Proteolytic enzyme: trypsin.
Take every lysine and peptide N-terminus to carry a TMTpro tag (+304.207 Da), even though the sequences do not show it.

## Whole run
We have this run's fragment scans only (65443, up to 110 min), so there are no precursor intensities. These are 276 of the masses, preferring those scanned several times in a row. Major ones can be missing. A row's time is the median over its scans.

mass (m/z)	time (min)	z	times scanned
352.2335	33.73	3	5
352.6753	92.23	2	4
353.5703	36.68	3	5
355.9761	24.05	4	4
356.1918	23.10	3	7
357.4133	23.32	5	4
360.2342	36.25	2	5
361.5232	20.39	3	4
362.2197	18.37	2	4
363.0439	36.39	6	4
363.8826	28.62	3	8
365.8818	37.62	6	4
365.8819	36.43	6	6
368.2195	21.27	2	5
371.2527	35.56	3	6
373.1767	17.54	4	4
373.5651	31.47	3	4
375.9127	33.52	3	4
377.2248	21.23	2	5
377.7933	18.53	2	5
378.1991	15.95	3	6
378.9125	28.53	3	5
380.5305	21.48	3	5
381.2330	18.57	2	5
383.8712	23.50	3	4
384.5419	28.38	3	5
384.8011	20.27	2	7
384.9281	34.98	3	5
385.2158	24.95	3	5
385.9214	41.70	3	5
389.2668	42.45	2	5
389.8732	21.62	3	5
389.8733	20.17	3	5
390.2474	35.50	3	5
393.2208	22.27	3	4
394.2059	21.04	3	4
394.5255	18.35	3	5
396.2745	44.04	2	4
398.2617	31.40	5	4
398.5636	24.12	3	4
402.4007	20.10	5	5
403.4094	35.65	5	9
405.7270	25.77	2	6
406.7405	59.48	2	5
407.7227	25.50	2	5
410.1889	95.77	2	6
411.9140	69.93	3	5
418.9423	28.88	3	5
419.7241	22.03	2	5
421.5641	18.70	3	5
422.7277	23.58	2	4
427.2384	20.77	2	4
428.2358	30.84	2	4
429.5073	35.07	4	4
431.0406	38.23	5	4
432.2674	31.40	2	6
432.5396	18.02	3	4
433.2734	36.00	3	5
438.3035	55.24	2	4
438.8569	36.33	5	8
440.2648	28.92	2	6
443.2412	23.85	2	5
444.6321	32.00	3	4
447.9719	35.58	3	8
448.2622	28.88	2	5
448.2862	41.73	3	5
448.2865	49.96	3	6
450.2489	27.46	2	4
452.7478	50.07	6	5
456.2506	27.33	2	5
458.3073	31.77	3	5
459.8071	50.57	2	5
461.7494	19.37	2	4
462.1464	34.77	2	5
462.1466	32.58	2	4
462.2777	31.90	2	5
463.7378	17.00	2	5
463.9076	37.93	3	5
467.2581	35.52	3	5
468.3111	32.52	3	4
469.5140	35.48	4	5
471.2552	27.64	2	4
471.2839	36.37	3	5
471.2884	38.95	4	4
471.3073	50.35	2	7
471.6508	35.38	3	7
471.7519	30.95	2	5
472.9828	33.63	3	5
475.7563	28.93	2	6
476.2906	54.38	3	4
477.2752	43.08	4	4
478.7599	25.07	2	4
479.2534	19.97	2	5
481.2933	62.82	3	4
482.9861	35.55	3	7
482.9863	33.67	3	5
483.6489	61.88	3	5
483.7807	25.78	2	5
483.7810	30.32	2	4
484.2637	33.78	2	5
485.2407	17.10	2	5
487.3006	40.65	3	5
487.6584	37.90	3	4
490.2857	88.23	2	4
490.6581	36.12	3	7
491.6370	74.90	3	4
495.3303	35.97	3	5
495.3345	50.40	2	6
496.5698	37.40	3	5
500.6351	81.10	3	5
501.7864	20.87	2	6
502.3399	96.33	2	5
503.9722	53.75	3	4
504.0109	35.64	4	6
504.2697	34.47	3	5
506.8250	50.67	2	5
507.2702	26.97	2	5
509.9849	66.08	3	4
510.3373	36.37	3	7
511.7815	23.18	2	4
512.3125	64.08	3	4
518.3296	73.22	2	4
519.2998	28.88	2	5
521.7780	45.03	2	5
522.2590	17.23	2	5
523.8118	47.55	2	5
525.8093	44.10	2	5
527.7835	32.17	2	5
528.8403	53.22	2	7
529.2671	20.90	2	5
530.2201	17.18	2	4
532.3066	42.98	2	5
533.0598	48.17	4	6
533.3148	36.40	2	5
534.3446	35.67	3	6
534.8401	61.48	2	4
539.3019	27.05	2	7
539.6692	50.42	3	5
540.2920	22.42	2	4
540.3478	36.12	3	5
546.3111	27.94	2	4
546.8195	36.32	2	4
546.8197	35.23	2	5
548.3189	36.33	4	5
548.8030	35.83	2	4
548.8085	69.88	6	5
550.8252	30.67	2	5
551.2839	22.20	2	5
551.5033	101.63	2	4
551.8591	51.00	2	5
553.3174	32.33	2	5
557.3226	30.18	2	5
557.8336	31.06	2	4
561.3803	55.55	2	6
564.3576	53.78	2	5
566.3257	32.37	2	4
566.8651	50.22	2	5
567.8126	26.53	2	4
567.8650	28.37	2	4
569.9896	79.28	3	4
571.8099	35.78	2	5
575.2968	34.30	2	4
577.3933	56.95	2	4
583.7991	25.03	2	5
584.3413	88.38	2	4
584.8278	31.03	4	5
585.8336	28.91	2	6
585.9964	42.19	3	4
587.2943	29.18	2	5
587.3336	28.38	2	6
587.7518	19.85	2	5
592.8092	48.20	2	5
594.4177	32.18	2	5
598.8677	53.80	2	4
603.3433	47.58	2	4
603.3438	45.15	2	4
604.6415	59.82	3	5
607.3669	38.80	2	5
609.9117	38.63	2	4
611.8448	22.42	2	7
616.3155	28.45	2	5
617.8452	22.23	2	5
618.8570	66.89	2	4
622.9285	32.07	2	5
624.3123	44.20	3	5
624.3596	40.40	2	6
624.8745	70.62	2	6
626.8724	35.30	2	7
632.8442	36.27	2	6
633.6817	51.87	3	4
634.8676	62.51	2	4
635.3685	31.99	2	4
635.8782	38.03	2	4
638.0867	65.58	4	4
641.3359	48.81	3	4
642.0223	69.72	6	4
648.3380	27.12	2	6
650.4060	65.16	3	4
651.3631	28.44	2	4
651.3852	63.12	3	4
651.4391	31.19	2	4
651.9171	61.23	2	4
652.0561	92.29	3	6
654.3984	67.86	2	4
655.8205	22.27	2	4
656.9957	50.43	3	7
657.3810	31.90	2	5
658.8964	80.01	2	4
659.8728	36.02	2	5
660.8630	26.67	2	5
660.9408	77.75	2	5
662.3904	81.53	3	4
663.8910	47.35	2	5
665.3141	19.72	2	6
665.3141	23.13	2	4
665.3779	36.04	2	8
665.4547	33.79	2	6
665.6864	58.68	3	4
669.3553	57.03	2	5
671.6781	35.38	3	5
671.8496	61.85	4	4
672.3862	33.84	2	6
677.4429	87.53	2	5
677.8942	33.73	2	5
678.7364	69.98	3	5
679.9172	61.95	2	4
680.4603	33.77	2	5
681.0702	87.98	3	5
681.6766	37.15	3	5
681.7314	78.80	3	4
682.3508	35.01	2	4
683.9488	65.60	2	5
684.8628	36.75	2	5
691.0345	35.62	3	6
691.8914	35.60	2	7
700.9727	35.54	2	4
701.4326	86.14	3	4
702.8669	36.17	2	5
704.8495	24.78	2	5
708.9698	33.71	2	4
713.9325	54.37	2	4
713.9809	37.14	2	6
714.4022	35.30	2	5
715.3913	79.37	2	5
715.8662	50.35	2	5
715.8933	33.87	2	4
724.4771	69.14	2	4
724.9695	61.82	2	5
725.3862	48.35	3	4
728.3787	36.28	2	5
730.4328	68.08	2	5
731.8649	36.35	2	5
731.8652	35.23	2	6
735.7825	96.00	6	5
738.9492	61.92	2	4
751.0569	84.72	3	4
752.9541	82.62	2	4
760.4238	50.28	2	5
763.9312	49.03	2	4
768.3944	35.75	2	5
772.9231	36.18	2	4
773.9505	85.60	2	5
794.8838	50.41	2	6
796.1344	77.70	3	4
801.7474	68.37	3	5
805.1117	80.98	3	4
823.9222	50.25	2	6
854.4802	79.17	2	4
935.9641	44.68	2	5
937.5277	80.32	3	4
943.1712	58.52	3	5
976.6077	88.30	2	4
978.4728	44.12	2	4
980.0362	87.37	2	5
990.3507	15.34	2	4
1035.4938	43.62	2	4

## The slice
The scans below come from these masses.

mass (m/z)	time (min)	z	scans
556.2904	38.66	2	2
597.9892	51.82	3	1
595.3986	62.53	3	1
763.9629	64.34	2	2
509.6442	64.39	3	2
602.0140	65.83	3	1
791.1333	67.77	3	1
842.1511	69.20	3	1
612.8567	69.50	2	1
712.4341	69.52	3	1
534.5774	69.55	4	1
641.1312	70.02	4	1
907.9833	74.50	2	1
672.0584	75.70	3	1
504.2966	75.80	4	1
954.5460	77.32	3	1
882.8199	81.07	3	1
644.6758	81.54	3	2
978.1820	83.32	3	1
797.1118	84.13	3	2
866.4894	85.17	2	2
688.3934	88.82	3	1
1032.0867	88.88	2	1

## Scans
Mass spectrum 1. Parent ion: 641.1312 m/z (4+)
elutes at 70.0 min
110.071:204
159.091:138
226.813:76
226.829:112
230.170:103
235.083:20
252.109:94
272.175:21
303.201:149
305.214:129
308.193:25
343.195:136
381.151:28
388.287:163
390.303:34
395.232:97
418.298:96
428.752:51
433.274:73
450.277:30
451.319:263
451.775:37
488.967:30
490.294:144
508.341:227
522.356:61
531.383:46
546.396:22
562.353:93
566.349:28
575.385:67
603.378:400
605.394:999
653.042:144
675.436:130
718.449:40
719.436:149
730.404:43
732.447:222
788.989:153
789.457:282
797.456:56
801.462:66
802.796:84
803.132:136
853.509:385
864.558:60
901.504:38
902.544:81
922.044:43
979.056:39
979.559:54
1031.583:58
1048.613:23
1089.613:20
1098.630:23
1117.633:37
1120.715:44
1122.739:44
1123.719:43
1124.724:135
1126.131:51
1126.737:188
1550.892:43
Marked peaks:
605.39 → y3
603.38 → b3
853.51 → b9++
789.46 → b4
451.32 → y1
508.34 → y2
732.45 → b7++
110.07 → H immonium
788.99 → b8++
303.20 → y3++
719.44 → y4
653.04 → b11+++
490.29 → b2
159.09 → W immonium
675.44 → int. IEK
305.21 → cleaved tag
252.11 → int. HN
562.35 → int. EK
902.54 → b5
433.27 → b1
575.39 → a3
1031.58 → b6
979.56 → b11++ isotope
428.75 → y5++
922.04 → b10++
979.06 → b11++
381.15 → int. EHN
1098.63 → y7
546.40 → int. KL
Top hit: QGIWIEKLEHNPGK
Confidence in the match: near certain, 99%

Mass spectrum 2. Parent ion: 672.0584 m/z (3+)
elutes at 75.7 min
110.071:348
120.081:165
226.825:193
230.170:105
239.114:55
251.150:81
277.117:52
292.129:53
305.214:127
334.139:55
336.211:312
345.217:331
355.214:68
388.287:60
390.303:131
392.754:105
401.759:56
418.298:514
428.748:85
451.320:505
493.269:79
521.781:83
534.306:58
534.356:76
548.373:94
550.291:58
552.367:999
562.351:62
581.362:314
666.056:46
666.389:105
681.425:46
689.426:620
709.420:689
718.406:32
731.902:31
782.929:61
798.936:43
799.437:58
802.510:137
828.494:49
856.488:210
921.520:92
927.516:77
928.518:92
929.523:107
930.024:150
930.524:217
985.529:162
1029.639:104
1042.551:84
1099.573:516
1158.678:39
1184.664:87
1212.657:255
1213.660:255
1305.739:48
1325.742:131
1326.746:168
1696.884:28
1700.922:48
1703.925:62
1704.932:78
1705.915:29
Marked peaks:
552.37 → y2
709.42 → b3
689.43 → y3
1099.57 → b7
418.30 → b1
451.32 → y1
110.07 → H immonium
345.22 → y3++
581.36 → b2
336.21 → y3-H2O++
1212.66 → b8
1213.66 → b8 isotope
856.49 → b4
1326.75 → b9 isotope
120.08 → F immonium
985.53 → b5
802.51 → y4
390.30 → a1
1325.74 → b9
305.21 → cleaved tag
392.75 → y4-H2O++
666.39 → precursor-NH3+++
1029.64 → y7
1184.66 → a8
1042.55 → b6
251.15 → int. LH
534.36 → y2-H2O
799.44 → y11++ isotope
401.76 → y4++
239.11 → int. HT
334.14 → int. FEG
292.13 → int. YQ
277.12 → int. FE
828.49 → a4
1305.74 → y9
666.06 → precursor-H2O+++
681.43 → a3
798.94 → y11++
1158.68 → y8
731.90 → b10++
Top hit: IYQFEGGLLHTK
Confidence in the match: near certain, 99%

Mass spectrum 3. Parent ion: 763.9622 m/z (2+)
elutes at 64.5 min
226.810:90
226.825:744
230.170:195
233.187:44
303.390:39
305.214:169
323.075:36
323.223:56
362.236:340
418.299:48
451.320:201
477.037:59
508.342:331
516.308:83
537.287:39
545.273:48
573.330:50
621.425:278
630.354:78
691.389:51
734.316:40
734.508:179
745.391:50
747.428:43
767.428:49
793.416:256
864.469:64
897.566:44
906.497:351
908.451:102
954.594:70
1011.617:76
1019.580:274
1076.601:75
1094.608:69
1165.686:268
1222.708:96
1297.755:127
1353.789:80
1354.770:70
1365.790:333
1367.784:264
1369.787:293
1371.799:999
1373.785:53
Marked peaks:
906.50 → b7
362.24 → b1
508.34 → y2
621.43 → y3
1019.58 → b8
1165.69 → y9
793.42 → b6
451.32 → y1
734.51 → y4
305.21 → cleaved tag
516.31 → b3
630.35 → b5
1011.62 → y7
1076.60 → b9
954.59 → y6
573.33 → b4
545.27 → int. PGGGYL
897.57 → y5
Top hit: GPGGGYLLGK
Confidence in the match: near certain, 99%

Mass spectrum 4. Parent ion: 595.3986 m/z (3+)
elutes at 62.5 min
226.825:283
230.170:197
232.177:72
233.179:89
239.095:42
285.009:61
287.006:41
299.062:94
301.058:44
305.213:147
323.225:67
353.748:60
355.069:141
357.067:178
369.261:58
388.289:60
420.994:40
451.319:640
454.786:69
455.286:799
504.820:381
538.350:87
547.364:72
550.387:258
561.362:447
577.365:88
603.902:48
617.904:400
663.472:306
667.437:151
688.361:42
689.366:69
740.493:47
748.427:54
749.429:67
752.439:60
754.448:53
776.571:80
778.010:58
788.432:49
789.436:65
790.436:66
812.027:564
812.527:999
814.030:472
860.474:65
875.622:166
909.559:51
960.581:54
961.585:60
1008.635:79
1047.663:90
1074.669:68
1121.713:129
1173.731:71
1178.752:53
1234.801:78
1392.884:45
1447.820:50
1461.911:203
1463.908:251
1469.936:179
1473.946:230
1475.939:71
Marked peaks:
455.29 → b3++
451.32 → y1
561.36 → b5++
617.90 → b6++
504.82 → b4++
663.47 → y3
550.39 → y2
875.62 → y5
667.44 → b7++
305.21 → cleaved tag
1121.71 → b5
1047.66 → y7
1008.64 → b4
1234.80 → b6
369.26 → b1++
909.56 → b3
Top hit: KGDVILVK
Confidence in the match: near certain, 99%

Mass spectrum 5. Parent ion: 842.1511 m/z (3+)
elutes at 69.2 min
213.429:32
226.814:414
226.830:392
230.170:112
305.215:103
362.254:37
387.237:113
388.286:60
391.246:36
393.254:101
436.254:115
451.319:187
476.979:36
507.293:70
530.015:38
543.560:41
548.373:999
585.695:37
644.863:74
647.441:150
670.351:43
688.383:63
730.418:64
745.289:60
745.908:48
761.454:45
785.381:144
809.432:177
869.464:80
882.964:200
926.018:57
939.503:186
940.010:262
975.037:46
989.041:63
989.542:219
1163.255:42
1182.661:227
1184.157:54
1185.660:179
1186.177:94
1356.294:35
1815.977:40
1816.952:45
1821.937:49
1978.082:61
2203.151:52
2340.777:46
Marked peaks:
548.37 → y2
940.01 → b12++ isotope
882.96 → b11++
451.32 → y1
939.50 → b12++
809.43 → b10++
647.44 → y3
785.38 → b4
436.25 → b1
305.22 → cleaved tag
644.86 → b6++
507.29 → b2
989.04 → b13++
688.38 → b7++
670.35 → b3
Top hit: MAYDKASGGQFIVPK
Confidence in the match: near certain, 99%

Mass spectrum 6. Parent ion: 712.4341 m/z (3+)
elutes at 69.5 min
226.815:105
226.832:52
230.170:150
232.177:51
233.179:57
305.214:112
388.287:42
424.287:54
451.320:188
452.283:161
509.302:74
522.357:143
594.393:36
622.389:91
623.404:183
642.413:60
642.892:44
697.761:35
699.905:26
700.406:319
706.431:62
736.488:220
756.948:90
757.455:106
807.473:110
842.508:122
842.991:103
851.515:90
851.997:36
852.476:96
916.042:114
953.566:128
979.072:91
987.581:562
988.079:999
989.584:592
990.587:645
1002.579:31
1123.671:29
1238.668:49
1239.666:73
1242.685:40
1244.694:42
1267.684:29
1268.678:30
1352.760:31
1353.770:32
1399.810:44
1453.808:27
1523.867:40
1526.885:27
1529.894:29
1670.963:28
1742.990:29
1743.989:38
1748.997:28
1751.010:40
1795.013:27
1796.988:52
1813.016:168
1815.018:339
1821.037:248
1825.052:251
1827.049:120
Marked peaks:
700.41 → b7++
736.49 → y4
451.32 → y1
623.40 → y3
452.28 → b1
522.36 → y2
842.51 → y10++
305.21 → cleaved tag
807.47 → b9++
757.46 → y8++
842.99 → b10++
852.48 → b5
622.39 → b3
756.95 → b8++
851.52 → y5
509.30 → b2
706.43 → precursor-H2O+++
642.41 → y6++
424.29 → a1
642.89 → b6++
1399.81 → b7
594.39 → a3
Top hit: FGLTEKDLTAK
Confidence in the match: near certain, 99%

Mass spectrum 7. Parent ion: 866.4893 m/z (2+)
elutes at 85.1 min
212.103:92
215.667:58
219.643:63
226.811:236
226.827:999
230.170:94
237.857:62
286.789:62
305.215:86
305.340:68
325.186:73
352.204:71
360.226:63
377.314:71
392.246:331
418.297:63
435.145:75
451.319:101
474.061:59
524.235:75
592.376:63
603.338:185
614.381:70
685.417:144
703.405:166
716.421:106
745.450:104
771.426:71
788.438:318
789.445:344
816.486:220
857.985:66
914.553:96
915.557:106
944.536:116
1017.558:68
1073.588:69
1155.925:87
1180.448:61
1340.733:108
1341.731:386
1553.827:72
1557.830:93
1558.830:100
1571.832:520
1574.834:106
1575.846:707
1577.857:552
Marked peaks:
392.25 → b1
788.44 → y6
603.34 → b3
944.54 → b6
1340.73 → y11
716.42 → b4
1558.83 → b11 isotope
1557.83 → b11
305.22 → cleaved tag
771.43 → y6-NH3
857.99 → precursor-NH3++
Top hit: SPNILDQWVLSR
Confidence in the match: very likely, 90%

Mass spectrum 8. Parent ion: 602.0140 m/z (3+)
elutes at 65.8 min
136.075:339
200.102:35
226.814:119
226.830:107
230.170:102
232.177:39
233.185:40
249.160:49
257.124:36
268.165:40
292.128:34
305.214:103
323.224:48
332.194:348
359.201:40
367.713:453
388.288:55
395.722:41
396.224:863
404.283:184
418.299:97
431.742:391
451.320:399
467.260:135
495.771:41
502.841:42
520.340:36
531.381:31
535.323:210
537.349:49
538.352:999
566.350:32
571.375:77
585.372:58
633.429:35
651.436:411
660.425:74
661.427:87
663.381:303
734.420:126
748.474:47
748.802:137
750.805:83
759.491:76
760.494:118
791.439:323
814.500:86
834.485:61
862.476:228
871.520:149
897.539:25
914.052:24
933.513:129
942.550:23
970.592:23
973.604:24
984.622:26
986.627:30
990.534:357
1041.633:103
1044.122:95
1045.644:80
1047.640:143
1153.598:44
Marked peaks:
538.35 → y2
651.44 → y3
451.32 → y1
990.53 → b8
136.08 → Y immonium
791.44 → b5
663.38 → b3
862.48 → b6
535.32 → b2
404.28 → b1
871.52 → y5
933.51 → b7
734.42 → b4
305.21 → cleaved tag
814.50 → y4
834.49 → a6
1153.60 → b9
257.12 → int. QAG
520.34 → y2-H2O
633.43 → y3-H2O
200.10 → int. QA
292.13 → int. AGY
942.55 → y6
Top hit: VMQAGAAGYLSK
Confidence in the match: near certain, 99%

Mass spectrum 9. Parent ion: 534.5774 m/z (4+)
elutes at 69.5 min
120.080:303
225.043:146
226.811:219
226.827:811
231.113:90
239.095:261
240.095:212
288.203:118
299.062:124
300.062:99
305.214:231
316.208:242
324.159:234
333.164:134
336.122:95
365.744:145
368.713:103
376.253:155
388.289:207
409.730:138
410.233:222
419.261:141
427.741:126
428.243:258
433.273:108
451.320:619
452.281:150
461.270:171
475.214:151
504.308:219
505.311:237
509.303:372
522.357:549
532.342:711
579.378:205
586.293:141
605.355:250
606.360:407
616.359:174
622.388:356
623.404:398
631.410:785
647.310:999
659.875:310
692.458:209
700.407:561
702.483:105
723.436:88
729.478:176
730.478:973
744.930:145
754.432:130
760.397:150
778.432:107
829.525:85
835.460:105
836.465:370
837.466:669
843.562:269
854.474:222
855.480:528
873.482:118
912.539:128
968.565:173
The same neutral mass as scan 6, at another charge and at about the same time. Recurring here: scan 6's b1, b2, b3, b7++, y1, y2 and y3.
Marked peaks:
451.32 → y1
700.41 → b7++
522.36 → y2
623.40 → y3
509.30 → b2
622.39 → b3
120.08 → F immonium
505.31 → y8+++
305.21 → cleaved tag
452.28 → b1
723.44 → b4
Top hit: FGLTEKDLTAK
Confidence in the match: near certain, 99%

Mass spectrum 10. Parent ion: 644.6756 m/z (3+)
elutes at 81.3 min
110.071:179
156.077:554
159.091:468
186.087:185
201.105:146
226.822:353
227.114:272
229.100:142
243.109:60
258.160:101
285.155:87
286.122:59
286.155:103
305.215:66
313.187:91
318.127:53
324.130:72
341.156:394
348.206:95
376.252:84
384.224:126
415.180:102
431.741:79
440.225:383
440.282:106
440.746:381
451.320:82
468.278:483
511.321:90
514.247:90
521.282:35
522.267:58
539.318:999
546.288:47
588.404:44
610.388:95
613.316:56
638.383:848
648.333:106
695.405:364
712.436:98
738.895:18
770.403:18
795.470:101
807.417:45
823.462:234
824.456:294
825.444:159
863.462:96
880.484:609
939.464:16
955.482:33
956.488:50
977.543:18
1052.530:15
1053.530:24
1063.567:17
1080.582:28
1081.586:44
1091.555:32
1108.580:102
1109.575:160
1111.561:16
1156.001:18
Marked peaks:
539.32 → b2
638.38 → b3
880.48 → b6
156.08 → y1
468.28 → b1
159.09 → W immonium
341.16 → y3
440.23 → y4
695.41 → b4
227.11 → y2
823.46 → b5
186.09 → int. GQ
110.07 → H immonium
201.11 → int. PM-CO
229.10 → int. PM
384.22 → int. VVNA
440.28 → a1
286.16 → int. WV
1108.58 → b8
415.18 → int. PMW
258.16 → int. WV-CO
795.47 → a5
863.46 → b6-NH3
610.39 → a3
313.19 → int. VVN
511.32 → a2
514.25 → int. PMWV
285.16 → int. VGQ
324.13 → y3-NH3
305.22 → cleaved tag
243.11 → int. GQG
286.12 → int. GPM
522.27 → y5-NH3
613.32 → int. PMWVV
318.13 → int. MW
807.42 → y7-NH3
955.48 → y8
1091.56 → b8-NH3
1080.58 → a8
977.54 → b7
1052.53 → y9
Top hit: YAVGQGPMWVVVNAH
Confidence in the match: near certain, 99%

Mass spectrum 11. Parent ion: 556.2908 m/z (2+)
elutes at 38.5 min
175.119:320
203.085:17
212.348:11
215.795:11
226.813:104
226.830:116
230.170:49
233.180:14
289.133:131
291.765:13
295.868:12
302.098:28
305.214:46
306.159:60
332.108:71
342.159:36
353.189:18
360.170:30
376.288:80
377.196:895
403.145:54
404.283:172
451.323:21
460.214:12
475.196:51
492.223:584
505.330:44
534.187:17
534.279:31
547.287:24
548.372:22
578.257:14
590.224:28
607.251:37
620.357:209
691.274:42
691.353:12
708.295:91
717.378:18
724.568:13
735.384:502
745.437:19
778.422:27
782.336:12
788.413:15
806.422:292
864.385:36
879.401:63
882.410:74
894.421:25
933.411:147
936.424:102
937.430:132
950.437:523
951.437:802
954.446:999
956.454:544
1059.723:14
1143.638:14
Marked peaks:
377.20 → y3
492.22 → y4
735.38 → b4
175.12 → y1
806.42 → b5
620.36 → b3
404.28 → b1
289.13 → y2-NH3
708.30 → y6
376.29 → a1
332.11 → int. TDD
306.16 → y2
403.15 → int. TDDA
475.20 → y4-NH3
305.21 → cleaved tag
505.33 → b2
691.27 → y6-NH3
607.25 → y5
360.17 → y3-NH3
302.10 → int. DDA
590.22 → y5-NH3
778.42 → a5
547.29 → precursor-H2O++
717.38 → b4-H2O
203.09 → int. AM
788.41 → b5-H2O
Top hit: VTDDAMR
Confidence in the match: near certain, 99%

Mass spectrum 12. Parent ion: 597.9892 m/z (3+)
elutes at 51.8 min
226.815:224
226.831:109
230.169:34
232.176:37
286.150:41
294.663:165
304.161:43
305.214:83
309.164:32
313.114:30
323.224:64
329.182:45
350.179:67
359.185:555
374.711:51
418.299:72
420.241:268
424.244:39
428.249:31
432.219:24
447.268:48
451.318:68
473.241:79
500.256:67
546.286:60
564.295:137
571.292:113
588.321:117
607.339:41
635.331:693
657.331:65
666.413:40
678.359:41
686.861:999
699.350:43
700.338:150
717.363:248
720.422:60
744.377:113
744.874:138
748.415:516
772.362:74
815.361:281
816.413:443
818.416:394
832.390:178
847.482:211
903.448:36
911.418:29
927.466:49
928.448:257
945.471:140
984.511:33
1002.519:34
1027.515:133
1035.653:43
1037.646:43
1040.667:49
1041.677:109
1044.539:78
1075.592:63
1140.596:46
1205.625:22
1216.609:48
Marked peaks:
686.86 → y13++
635.33 → b4
359.19 → y6++
748.42 → b5
815.36 → y7-NH3
420.24 → b1
928.45 → y8-NH3
717.36 → y6
847.48 → b6
832.39 → y7
294.66 → y5++
700.34 → y6-NH3
945.47 → y8
564.30 → b3
1027.52 → y9-NH3
588.32 → y5
571.29 → y5-NH3
305.21 → cleaved tag
473.24 → y8++
1044.54 → y9
500.26 → y4-NH3
350.18 → y6-H2O++
1075.59 → b8
546.29 → b3-H2O
720.42 → a5
927.47 → y8-H2O
1140.60 → y10-NH3
329.18 → int. GSAL
304.16 → y2
699.35 → y6-H2O
607.34 → a4
286.15 → y2-H2O
Top hit: N(deam)GSALVIDEAGRER
Confidence in the match: near certain, 99%

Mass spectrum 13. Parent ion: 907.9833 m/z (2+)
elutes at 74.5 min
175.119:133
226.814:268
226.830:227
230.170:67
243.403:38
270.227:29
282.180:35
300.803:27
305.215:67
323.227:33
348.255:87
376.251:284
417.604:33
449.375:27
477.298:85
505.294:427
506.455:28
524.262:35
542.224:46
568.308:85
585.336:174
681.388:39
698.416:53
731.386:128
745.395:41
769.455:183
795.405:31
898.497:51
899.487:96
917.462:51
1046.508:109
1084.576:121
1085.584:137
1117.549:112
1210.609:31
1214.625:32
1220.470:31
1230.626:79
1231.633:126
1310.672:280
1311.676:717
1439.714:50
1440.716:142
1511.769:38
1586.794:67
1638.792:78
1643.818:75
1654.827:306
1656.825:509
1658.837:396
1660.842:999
Marked peaks:
505.29 → b2
376.25 → b1
1310.67 → y11
769.46 → y7
585.34 → y5
1085.58 → y9 isotope
175.12 → y1
731.39 → b4
1084.58 → y9
1117.55 → b7
1046.51 → b6
348.26 → a1
477.30 → a2
568.31 → y5-NH3
1230.63 → b8
305.22 → cleaved tag
698.42 → y6
917.46 → b5
898.50 → y8
1439.71 → y12
542.22 → int. Q(deam)PEW
681.39 → y6-NH3
282.18 → int. ALP
Top hit: AQ(deam)PEWEALPAIER
Confidence in the match: near certain, 99%

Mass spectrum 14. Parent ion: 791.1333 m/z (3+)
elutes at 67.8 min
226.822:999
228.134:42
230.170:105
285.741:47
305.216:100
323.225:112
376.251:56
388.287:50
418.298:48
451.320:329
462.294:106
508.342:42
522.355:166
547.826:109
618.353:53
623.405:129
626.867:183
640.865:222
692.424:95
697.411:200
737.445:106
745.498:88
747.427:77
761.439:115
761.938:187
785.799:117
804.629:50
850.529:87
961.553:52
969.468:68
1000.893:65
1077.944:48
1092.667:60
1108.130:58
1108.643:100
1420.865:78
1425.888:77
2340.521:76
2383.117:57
Marked peaks:
451.32 → y1
640.87 → b6++
697.41 → b7++
761.94 → b8++ isotope
522.36 → y2
623.41 → y3
761.44 → b8++
547.83 → b5++
737.45 → y4
462.29 → b3++
305.22 → cleaved tag
850.53 → y5
961.55 → y6-NH3
Top hit: KADNGWLQLNTAK
Confidence in the match: near certain, 99%

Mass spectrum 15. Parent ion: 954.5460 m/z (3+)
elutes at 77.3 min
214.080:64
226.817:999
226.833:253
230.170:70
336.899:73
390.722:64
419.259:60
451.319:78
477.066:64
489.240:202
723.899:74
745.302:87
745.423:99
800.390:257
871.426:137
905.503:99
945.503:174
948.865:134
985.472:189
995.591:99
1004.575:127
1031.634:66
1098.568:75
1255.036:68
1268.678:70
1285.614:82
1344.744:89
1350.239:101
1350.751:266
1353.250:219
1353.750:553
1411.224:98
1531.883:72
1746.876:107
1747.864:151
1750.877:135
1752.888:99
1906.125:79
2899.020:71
Marked peaks:
800.39 → y7
489.24 → y4
985.47 → y9
871.43 → y8
1004.58 → b7
905.50 → b6
995.59 → b13++
1098.57 → y10
419.26 → b1
Top hit: NTNITGVIVNKLNAPVDEQGR as its M+1 isotope
Confidence in the match: very likely, 90%

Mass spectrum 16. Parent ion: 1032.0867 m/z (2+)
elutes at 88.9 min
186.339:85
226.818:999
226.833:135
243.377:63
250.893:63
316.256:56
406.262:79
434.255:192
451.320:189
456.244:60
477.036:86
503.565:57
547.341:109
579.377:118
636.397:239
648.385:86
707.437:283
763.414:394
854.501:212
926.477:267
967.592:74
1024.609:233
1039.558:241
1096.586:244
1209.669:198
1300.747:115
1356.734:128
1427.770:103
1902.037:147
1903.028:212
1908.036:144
Marked peaks:
763.41 → b4
707.44 → y4
926.48 → b5
1096.59 → b7
1039.56 → b6
636.40 → y3
1024.61 → y7
854.50 → y5
1209.67 → b8
434.26 → b1
451.32 → y1
1356.73 → b9
579.38 → y2
1300.75 → y9
547.34 → b2
1427.77 → b10
648.39 → b3
406.26 → a1
967.59 → y6
Top hit: ELTDYLGIFAGQK
Confidence in the match: near certain, 99%

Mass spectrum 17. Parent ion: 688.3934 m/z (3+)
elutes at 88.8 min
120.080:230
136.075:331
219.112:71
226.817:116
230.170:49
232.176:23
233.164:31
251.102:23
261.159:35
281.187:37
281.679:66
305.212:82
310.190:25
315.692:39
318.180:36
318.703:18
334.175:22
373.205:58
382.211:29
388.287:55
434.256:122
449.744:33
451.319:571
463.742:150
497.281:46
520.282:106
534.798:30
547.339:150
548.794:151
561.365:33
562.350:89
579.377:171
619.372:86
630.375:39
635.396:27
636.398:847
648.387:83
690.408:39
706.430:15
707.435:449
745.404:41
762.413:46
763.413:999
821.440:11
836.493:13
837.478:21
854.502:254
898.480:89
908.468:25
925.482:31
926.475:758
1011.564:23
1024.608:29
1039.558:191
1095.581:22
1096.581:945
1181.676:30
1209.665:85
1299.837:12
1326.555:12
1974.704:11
Same neutral mass as scan 16, at another charge and at about the same time. Recurring here: scan 16's b7, b8, y1, y2, y3, y4, y5 and y7.
Marked peaks:
763.41 → b4
1096.58 → b7
636.40 → y3
926.48 → b5
451.32 → y1
707.44 → y4
136.08 → Y immonium
854.50 → y5
120.08 → F immonium
1039.56 → b6
579.38 → y2
547.34 → b2
434.26 → b1
562.35 → y2-NH3
898.48 → a5
619.37 → y3-NH3
1209.67 → b8
648.39 → b3
305.21 → cleaved tag
219.11 → int. FA
281.68 → y2-NH3++
745.40 → b4-H2O
690.41 → y4-NH3
630.38 → b3-H2O
318.18 → int. GIF
261.16 → int. IF
561.37 → y2-H2O
233.16 → int. IF-CO
1181.68 → a8
1024.61 → y7
310.19 → y3-NH3++
908.47 → b5-H2O
1011.56 → a6
334.18 → int. YLG
837.48 → y5-NH3
318.70 → y3++
Top hit: ELTDYLGIFAGQK
Confidence in the match: near certain, 99%

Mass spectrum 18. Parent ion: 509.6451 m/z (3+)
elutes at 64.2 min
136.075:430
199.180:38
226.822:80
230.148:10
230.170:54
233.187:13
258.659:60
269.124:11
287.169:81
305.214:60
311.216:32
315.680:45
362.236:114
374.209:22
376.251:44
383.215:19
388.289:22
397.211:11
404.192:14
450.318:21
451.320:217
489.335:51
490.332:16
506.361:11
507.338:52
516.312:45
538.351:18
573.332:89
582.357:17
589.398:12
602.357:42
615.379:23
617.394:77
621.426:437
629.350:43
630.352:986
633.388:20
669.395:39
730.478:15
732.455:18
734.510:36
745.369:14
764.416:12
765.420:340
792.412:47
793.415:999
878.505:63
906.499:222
Same neutral mass as scan 3, at another charge and at about the same time. Shared peaks include scan 3's b3, b4, b5, b6, b7, y1, y3 and y4.
Marked peaks:
793.42 → b6
630.35 → b5
621.43 → y3
136.08 → Y immonium
765.42 → a6
906.50 → b7
451.32 → y1
362.24 → b1
573.33 → b4
878.51 → a7
305.21 → cleaved tag
516.31 → b3
602.36 → a5
734.51 → y4
311.22 → y3++
490.33 → y2-H2O
269.12 → int. PGGG
Top hit: GPGGGYLLGK
Confidence in the match: near certain, 99%

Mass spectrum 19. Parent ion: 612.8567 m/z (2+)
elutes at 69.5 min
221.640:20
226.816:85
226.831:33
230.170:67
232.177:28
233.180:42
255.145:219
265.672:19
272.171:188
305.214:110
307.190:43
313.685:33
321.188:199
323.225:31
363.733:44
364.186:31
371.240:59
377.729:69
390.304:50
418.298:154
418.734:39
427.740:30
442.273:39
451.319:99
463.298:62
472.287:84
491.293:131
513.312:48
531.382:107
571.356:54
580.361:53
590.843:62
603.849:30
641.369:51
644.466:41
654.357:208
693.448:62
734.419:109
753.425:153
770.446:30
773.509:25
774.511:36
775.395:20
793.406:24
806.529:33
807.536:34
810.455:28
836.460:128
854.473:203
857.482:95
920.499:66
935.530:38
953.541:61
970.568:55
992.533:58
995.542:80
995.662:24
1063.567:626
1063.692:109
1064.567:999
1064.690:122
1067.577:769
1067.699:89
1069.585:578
Marked peaks:
255.15 → y2-NH3
654.36 → b2
854.47 → b4
272.17 → y2
753.43 → b3
491.29 → b1
836.46 → b4-H2O
305.21 → cleaved tag
734.42 → y6
472.29 → y4
463.30 → a1
953.54 → b5
371.24 → y3
571.36 → y5
935.53 → b5-H2O
364.19 → int. YVT
603.85 → precursor-H2O++
Top hit: WYVTVPR
Confidence in the match: near certain, 99%

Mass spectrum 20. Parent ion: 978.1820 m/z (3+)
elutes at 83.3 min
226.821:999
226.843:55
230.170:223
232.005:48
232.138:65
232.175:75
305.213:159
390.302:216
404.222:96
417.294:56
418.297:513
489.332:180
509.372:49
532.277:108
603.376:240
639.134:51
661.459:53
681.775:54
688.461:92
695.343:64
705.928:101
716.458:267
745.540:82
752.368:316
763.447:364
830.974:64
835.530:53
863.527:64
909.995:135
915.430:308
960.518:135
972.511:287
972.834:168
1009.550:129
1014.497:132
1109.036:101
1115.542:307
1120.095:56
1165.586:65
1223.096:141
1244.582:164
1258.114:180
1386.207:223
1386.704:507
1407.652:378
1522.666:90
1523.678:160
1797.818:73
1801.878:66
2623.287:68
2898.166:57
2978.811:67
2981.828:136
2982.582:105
Marked peaks:
418.30 → b1
1407.65 → y12
763.45 → b8++
752.37 → y7
915.43 → y8
1115.54 → y10
972.51 → precursor-NH3+++
716.46 → b4
603.38 → b3
390.30 → a1
1258.11 → y19++
489.33 → b2
1244.58 → y11
1523.68 → y13 isotope
305.21 → cleaved tag
1014.50 → y9
1009.55 → b12++
532.28 → y5
1109.04 → y16++
705.93 → b7++
404.22 → y4
688.46 → a4
1522.67 → y13
232.14 → y2
1165.59 → y17++
863.53 → b5
695.34 → y6
835.53 → a5
Top hit: IANLFDKDYETVYGYQTAGR
Confidence in the match: near certain, 99%

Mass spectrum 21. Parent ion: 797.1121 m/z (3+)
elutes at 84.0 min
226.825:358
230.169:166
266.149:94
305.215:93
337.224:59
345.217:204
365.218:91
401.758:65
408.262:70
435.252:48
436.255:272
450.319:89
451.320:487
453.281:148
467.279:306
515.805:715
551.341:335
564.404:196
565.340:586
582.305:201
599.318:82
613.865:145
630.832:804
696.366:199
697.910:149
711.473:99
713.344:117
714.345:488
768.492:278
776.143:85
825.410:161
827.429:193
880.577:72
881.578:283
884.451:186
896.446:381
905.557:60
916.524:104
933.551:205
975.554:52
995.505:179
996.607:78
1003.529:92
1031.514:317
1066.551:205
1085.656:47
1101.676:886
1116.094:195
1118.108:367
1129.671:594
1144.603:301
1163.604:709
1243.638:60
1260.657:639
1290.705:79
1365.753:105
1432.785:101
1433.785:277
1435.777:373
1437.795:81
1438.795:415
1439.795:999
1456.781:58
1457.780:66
Marked peaks:
1101.68 → a7
630.83 → y12++
515.81 → b6++
1163.60 → y11
1260.66 → y12
1129.67 → b7
565.34 → b7++
896.45 → y8
467.28 → b5++
436.26 → int. PPAVA
1066.55 → y10
933.55 → b5
345.22 → b3++
582.31 → y11++
696.37 → y6
825.41 → y7
697.91 → b10++
613.87 → b8++
916.52 → b5-NH3
266.15 → int. PPA
305.22 → cleaved tag
365.22 → int. VPPA
1457.78 → y14 isotope
401.76 → b4++
905.56 → a5
1243.64 → y12-NH3
1456.78 → y14
Top hit: LRDLMPVPPAVAEYSTGLR
Confidence in the match: near certain, 99%
Likely interfering peptide: MYDLGFIK/2 at m/z 797.96, with y1 451.32, y2 564.40, b2 599.32, y3 711.47, b3 714.35, y4 768.49, b4 827.43, y5 881.58, b5 884.45, y6 996.61, b6 1031.51, b7 1144.60

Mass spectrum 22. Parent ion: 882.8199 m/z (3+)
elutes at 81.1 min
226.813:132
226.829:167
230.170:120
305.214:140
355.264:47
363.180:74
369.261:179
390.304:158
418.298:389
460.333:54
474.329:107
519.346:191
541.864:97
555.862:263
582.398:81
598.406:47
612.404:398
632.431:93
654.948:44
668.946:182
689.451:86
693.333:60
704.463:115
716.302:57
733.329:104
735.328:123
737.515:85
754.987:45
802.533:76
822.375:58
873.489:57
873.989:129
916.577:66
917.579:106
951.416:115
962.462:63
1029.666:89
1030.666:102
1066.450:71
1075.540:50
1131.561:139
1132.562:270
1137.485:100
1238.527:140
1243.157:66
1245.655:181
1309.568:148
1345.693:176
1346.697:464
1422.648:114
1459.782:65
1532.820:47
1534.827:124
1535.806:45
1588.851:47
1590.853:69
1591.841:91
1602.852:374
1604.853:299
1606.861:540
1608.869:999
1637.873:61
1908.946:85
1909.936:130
Marked peaks:
612.40 → b5++
555.86 → b4++
668.95 → b6++
369.26 → b1++
1309.57 → y13
305.21 → cleaved tag
1238.53 → y12
1909.94 → y18 isotope
951.42 → y9
704.46 → b7++
1422.65 → y14
474.33 → b3++
1137.49 → y11
1908.95 → y18
737.52 → b1
1066.45 → y10
693.33 → y7
822.38 → y8
754.99 → b8++
Top hit: KPLYILATADEETSMAGAR as its M+1 isotope
Confidence in the match: near certain, 99%

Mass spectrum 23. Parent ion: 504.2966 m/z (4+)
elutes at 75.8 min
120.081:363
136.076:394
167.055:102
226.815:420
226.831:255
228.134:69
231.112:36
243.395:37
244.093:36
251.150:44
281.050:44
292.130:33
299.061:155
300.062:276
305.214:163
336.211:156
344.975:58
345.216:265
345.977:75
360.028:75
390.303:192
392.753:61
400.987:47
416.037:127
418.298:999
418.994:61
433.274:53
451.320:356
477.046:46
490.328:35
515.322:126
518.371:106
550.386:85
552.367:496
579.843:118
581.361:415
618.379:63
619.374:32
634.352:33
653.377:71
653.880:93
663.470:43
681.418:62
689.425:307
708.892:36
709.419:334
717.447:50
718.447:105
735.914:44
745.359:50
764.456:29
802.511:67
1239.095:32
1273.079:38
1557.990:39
The same neutral mass as scan 2, at another charge and at about the same time. Recurring here: that scan's b1, b2, b3, y1, y2, y3, y3++ and y4.
Marked peaks:
418.30 → b1
552.37 → y2
581.36 → b2
136.08 → Y immonium
120.08 → F immonium
451.32 → y1
709.42 → b3
689.43 → y3
345.22 → y3++
390.30 → a1
305.21 → cleaved tag
336.21 → y3-H2O++
515.32 → y7++
579.84 → y8++
653.88 → y9++ isotope
653.38 → y9++
228.13 → int. GGL
802.51 → y4
681.42 → a3
392.75 → y4-H2O++
251.15 → int. LH
708.89 → y10-NH3++
244.09 → int. EGG
292.13 → int. YQ
Top hit: IYQFEGGLLHTK
Confidence in the match: near certain, 99%

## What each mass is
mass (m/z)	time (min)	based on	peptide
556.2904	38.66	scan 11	VTDDAMR
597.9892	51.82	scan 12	N(deam)GSALVIDEAGRER
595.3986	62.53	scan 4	KGDVILVK
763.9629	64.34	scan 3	GPGGGYLLGK
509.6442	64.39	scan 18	GPGGGYLLGK
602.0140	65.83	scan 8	VMQAGAAGYLSK
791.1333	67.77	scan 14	KADNGWLQLNTAK
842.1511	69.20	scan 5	MAYDKASGGQFIVPK
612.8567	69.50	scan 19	WYVTVPR
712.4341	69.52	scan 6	FGLTEKDLTAK
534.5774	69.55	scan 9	FGLTEKDLTAK
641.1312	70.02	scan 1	QGIWIEKLEHNPGK
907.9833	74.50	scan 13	AQ(deam)PEWEALPAIER
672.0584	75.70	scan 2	IYQFEGGLLHTK
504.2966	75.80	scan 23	IYQFEGGLLHTK
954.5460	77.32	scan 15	NTNITGVIVNKLNAPVDEQGR as its M+1 isotope
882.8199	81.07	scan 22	KPLYILATADEETSMAGAR as its M+1 isotope
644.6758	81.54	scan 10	YAVGQGPMWVVVNAH
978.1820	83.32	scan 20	IANLFDKDYETVYGYQTAGR
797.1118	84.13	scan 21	LRDLMPVPPAVAEYSTGLR
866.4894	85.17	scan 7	SPNILDQWVLSR
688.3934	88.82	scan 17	ELTDYLGIFAGQK
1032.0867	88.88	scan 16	ELTDYLGIFAGQK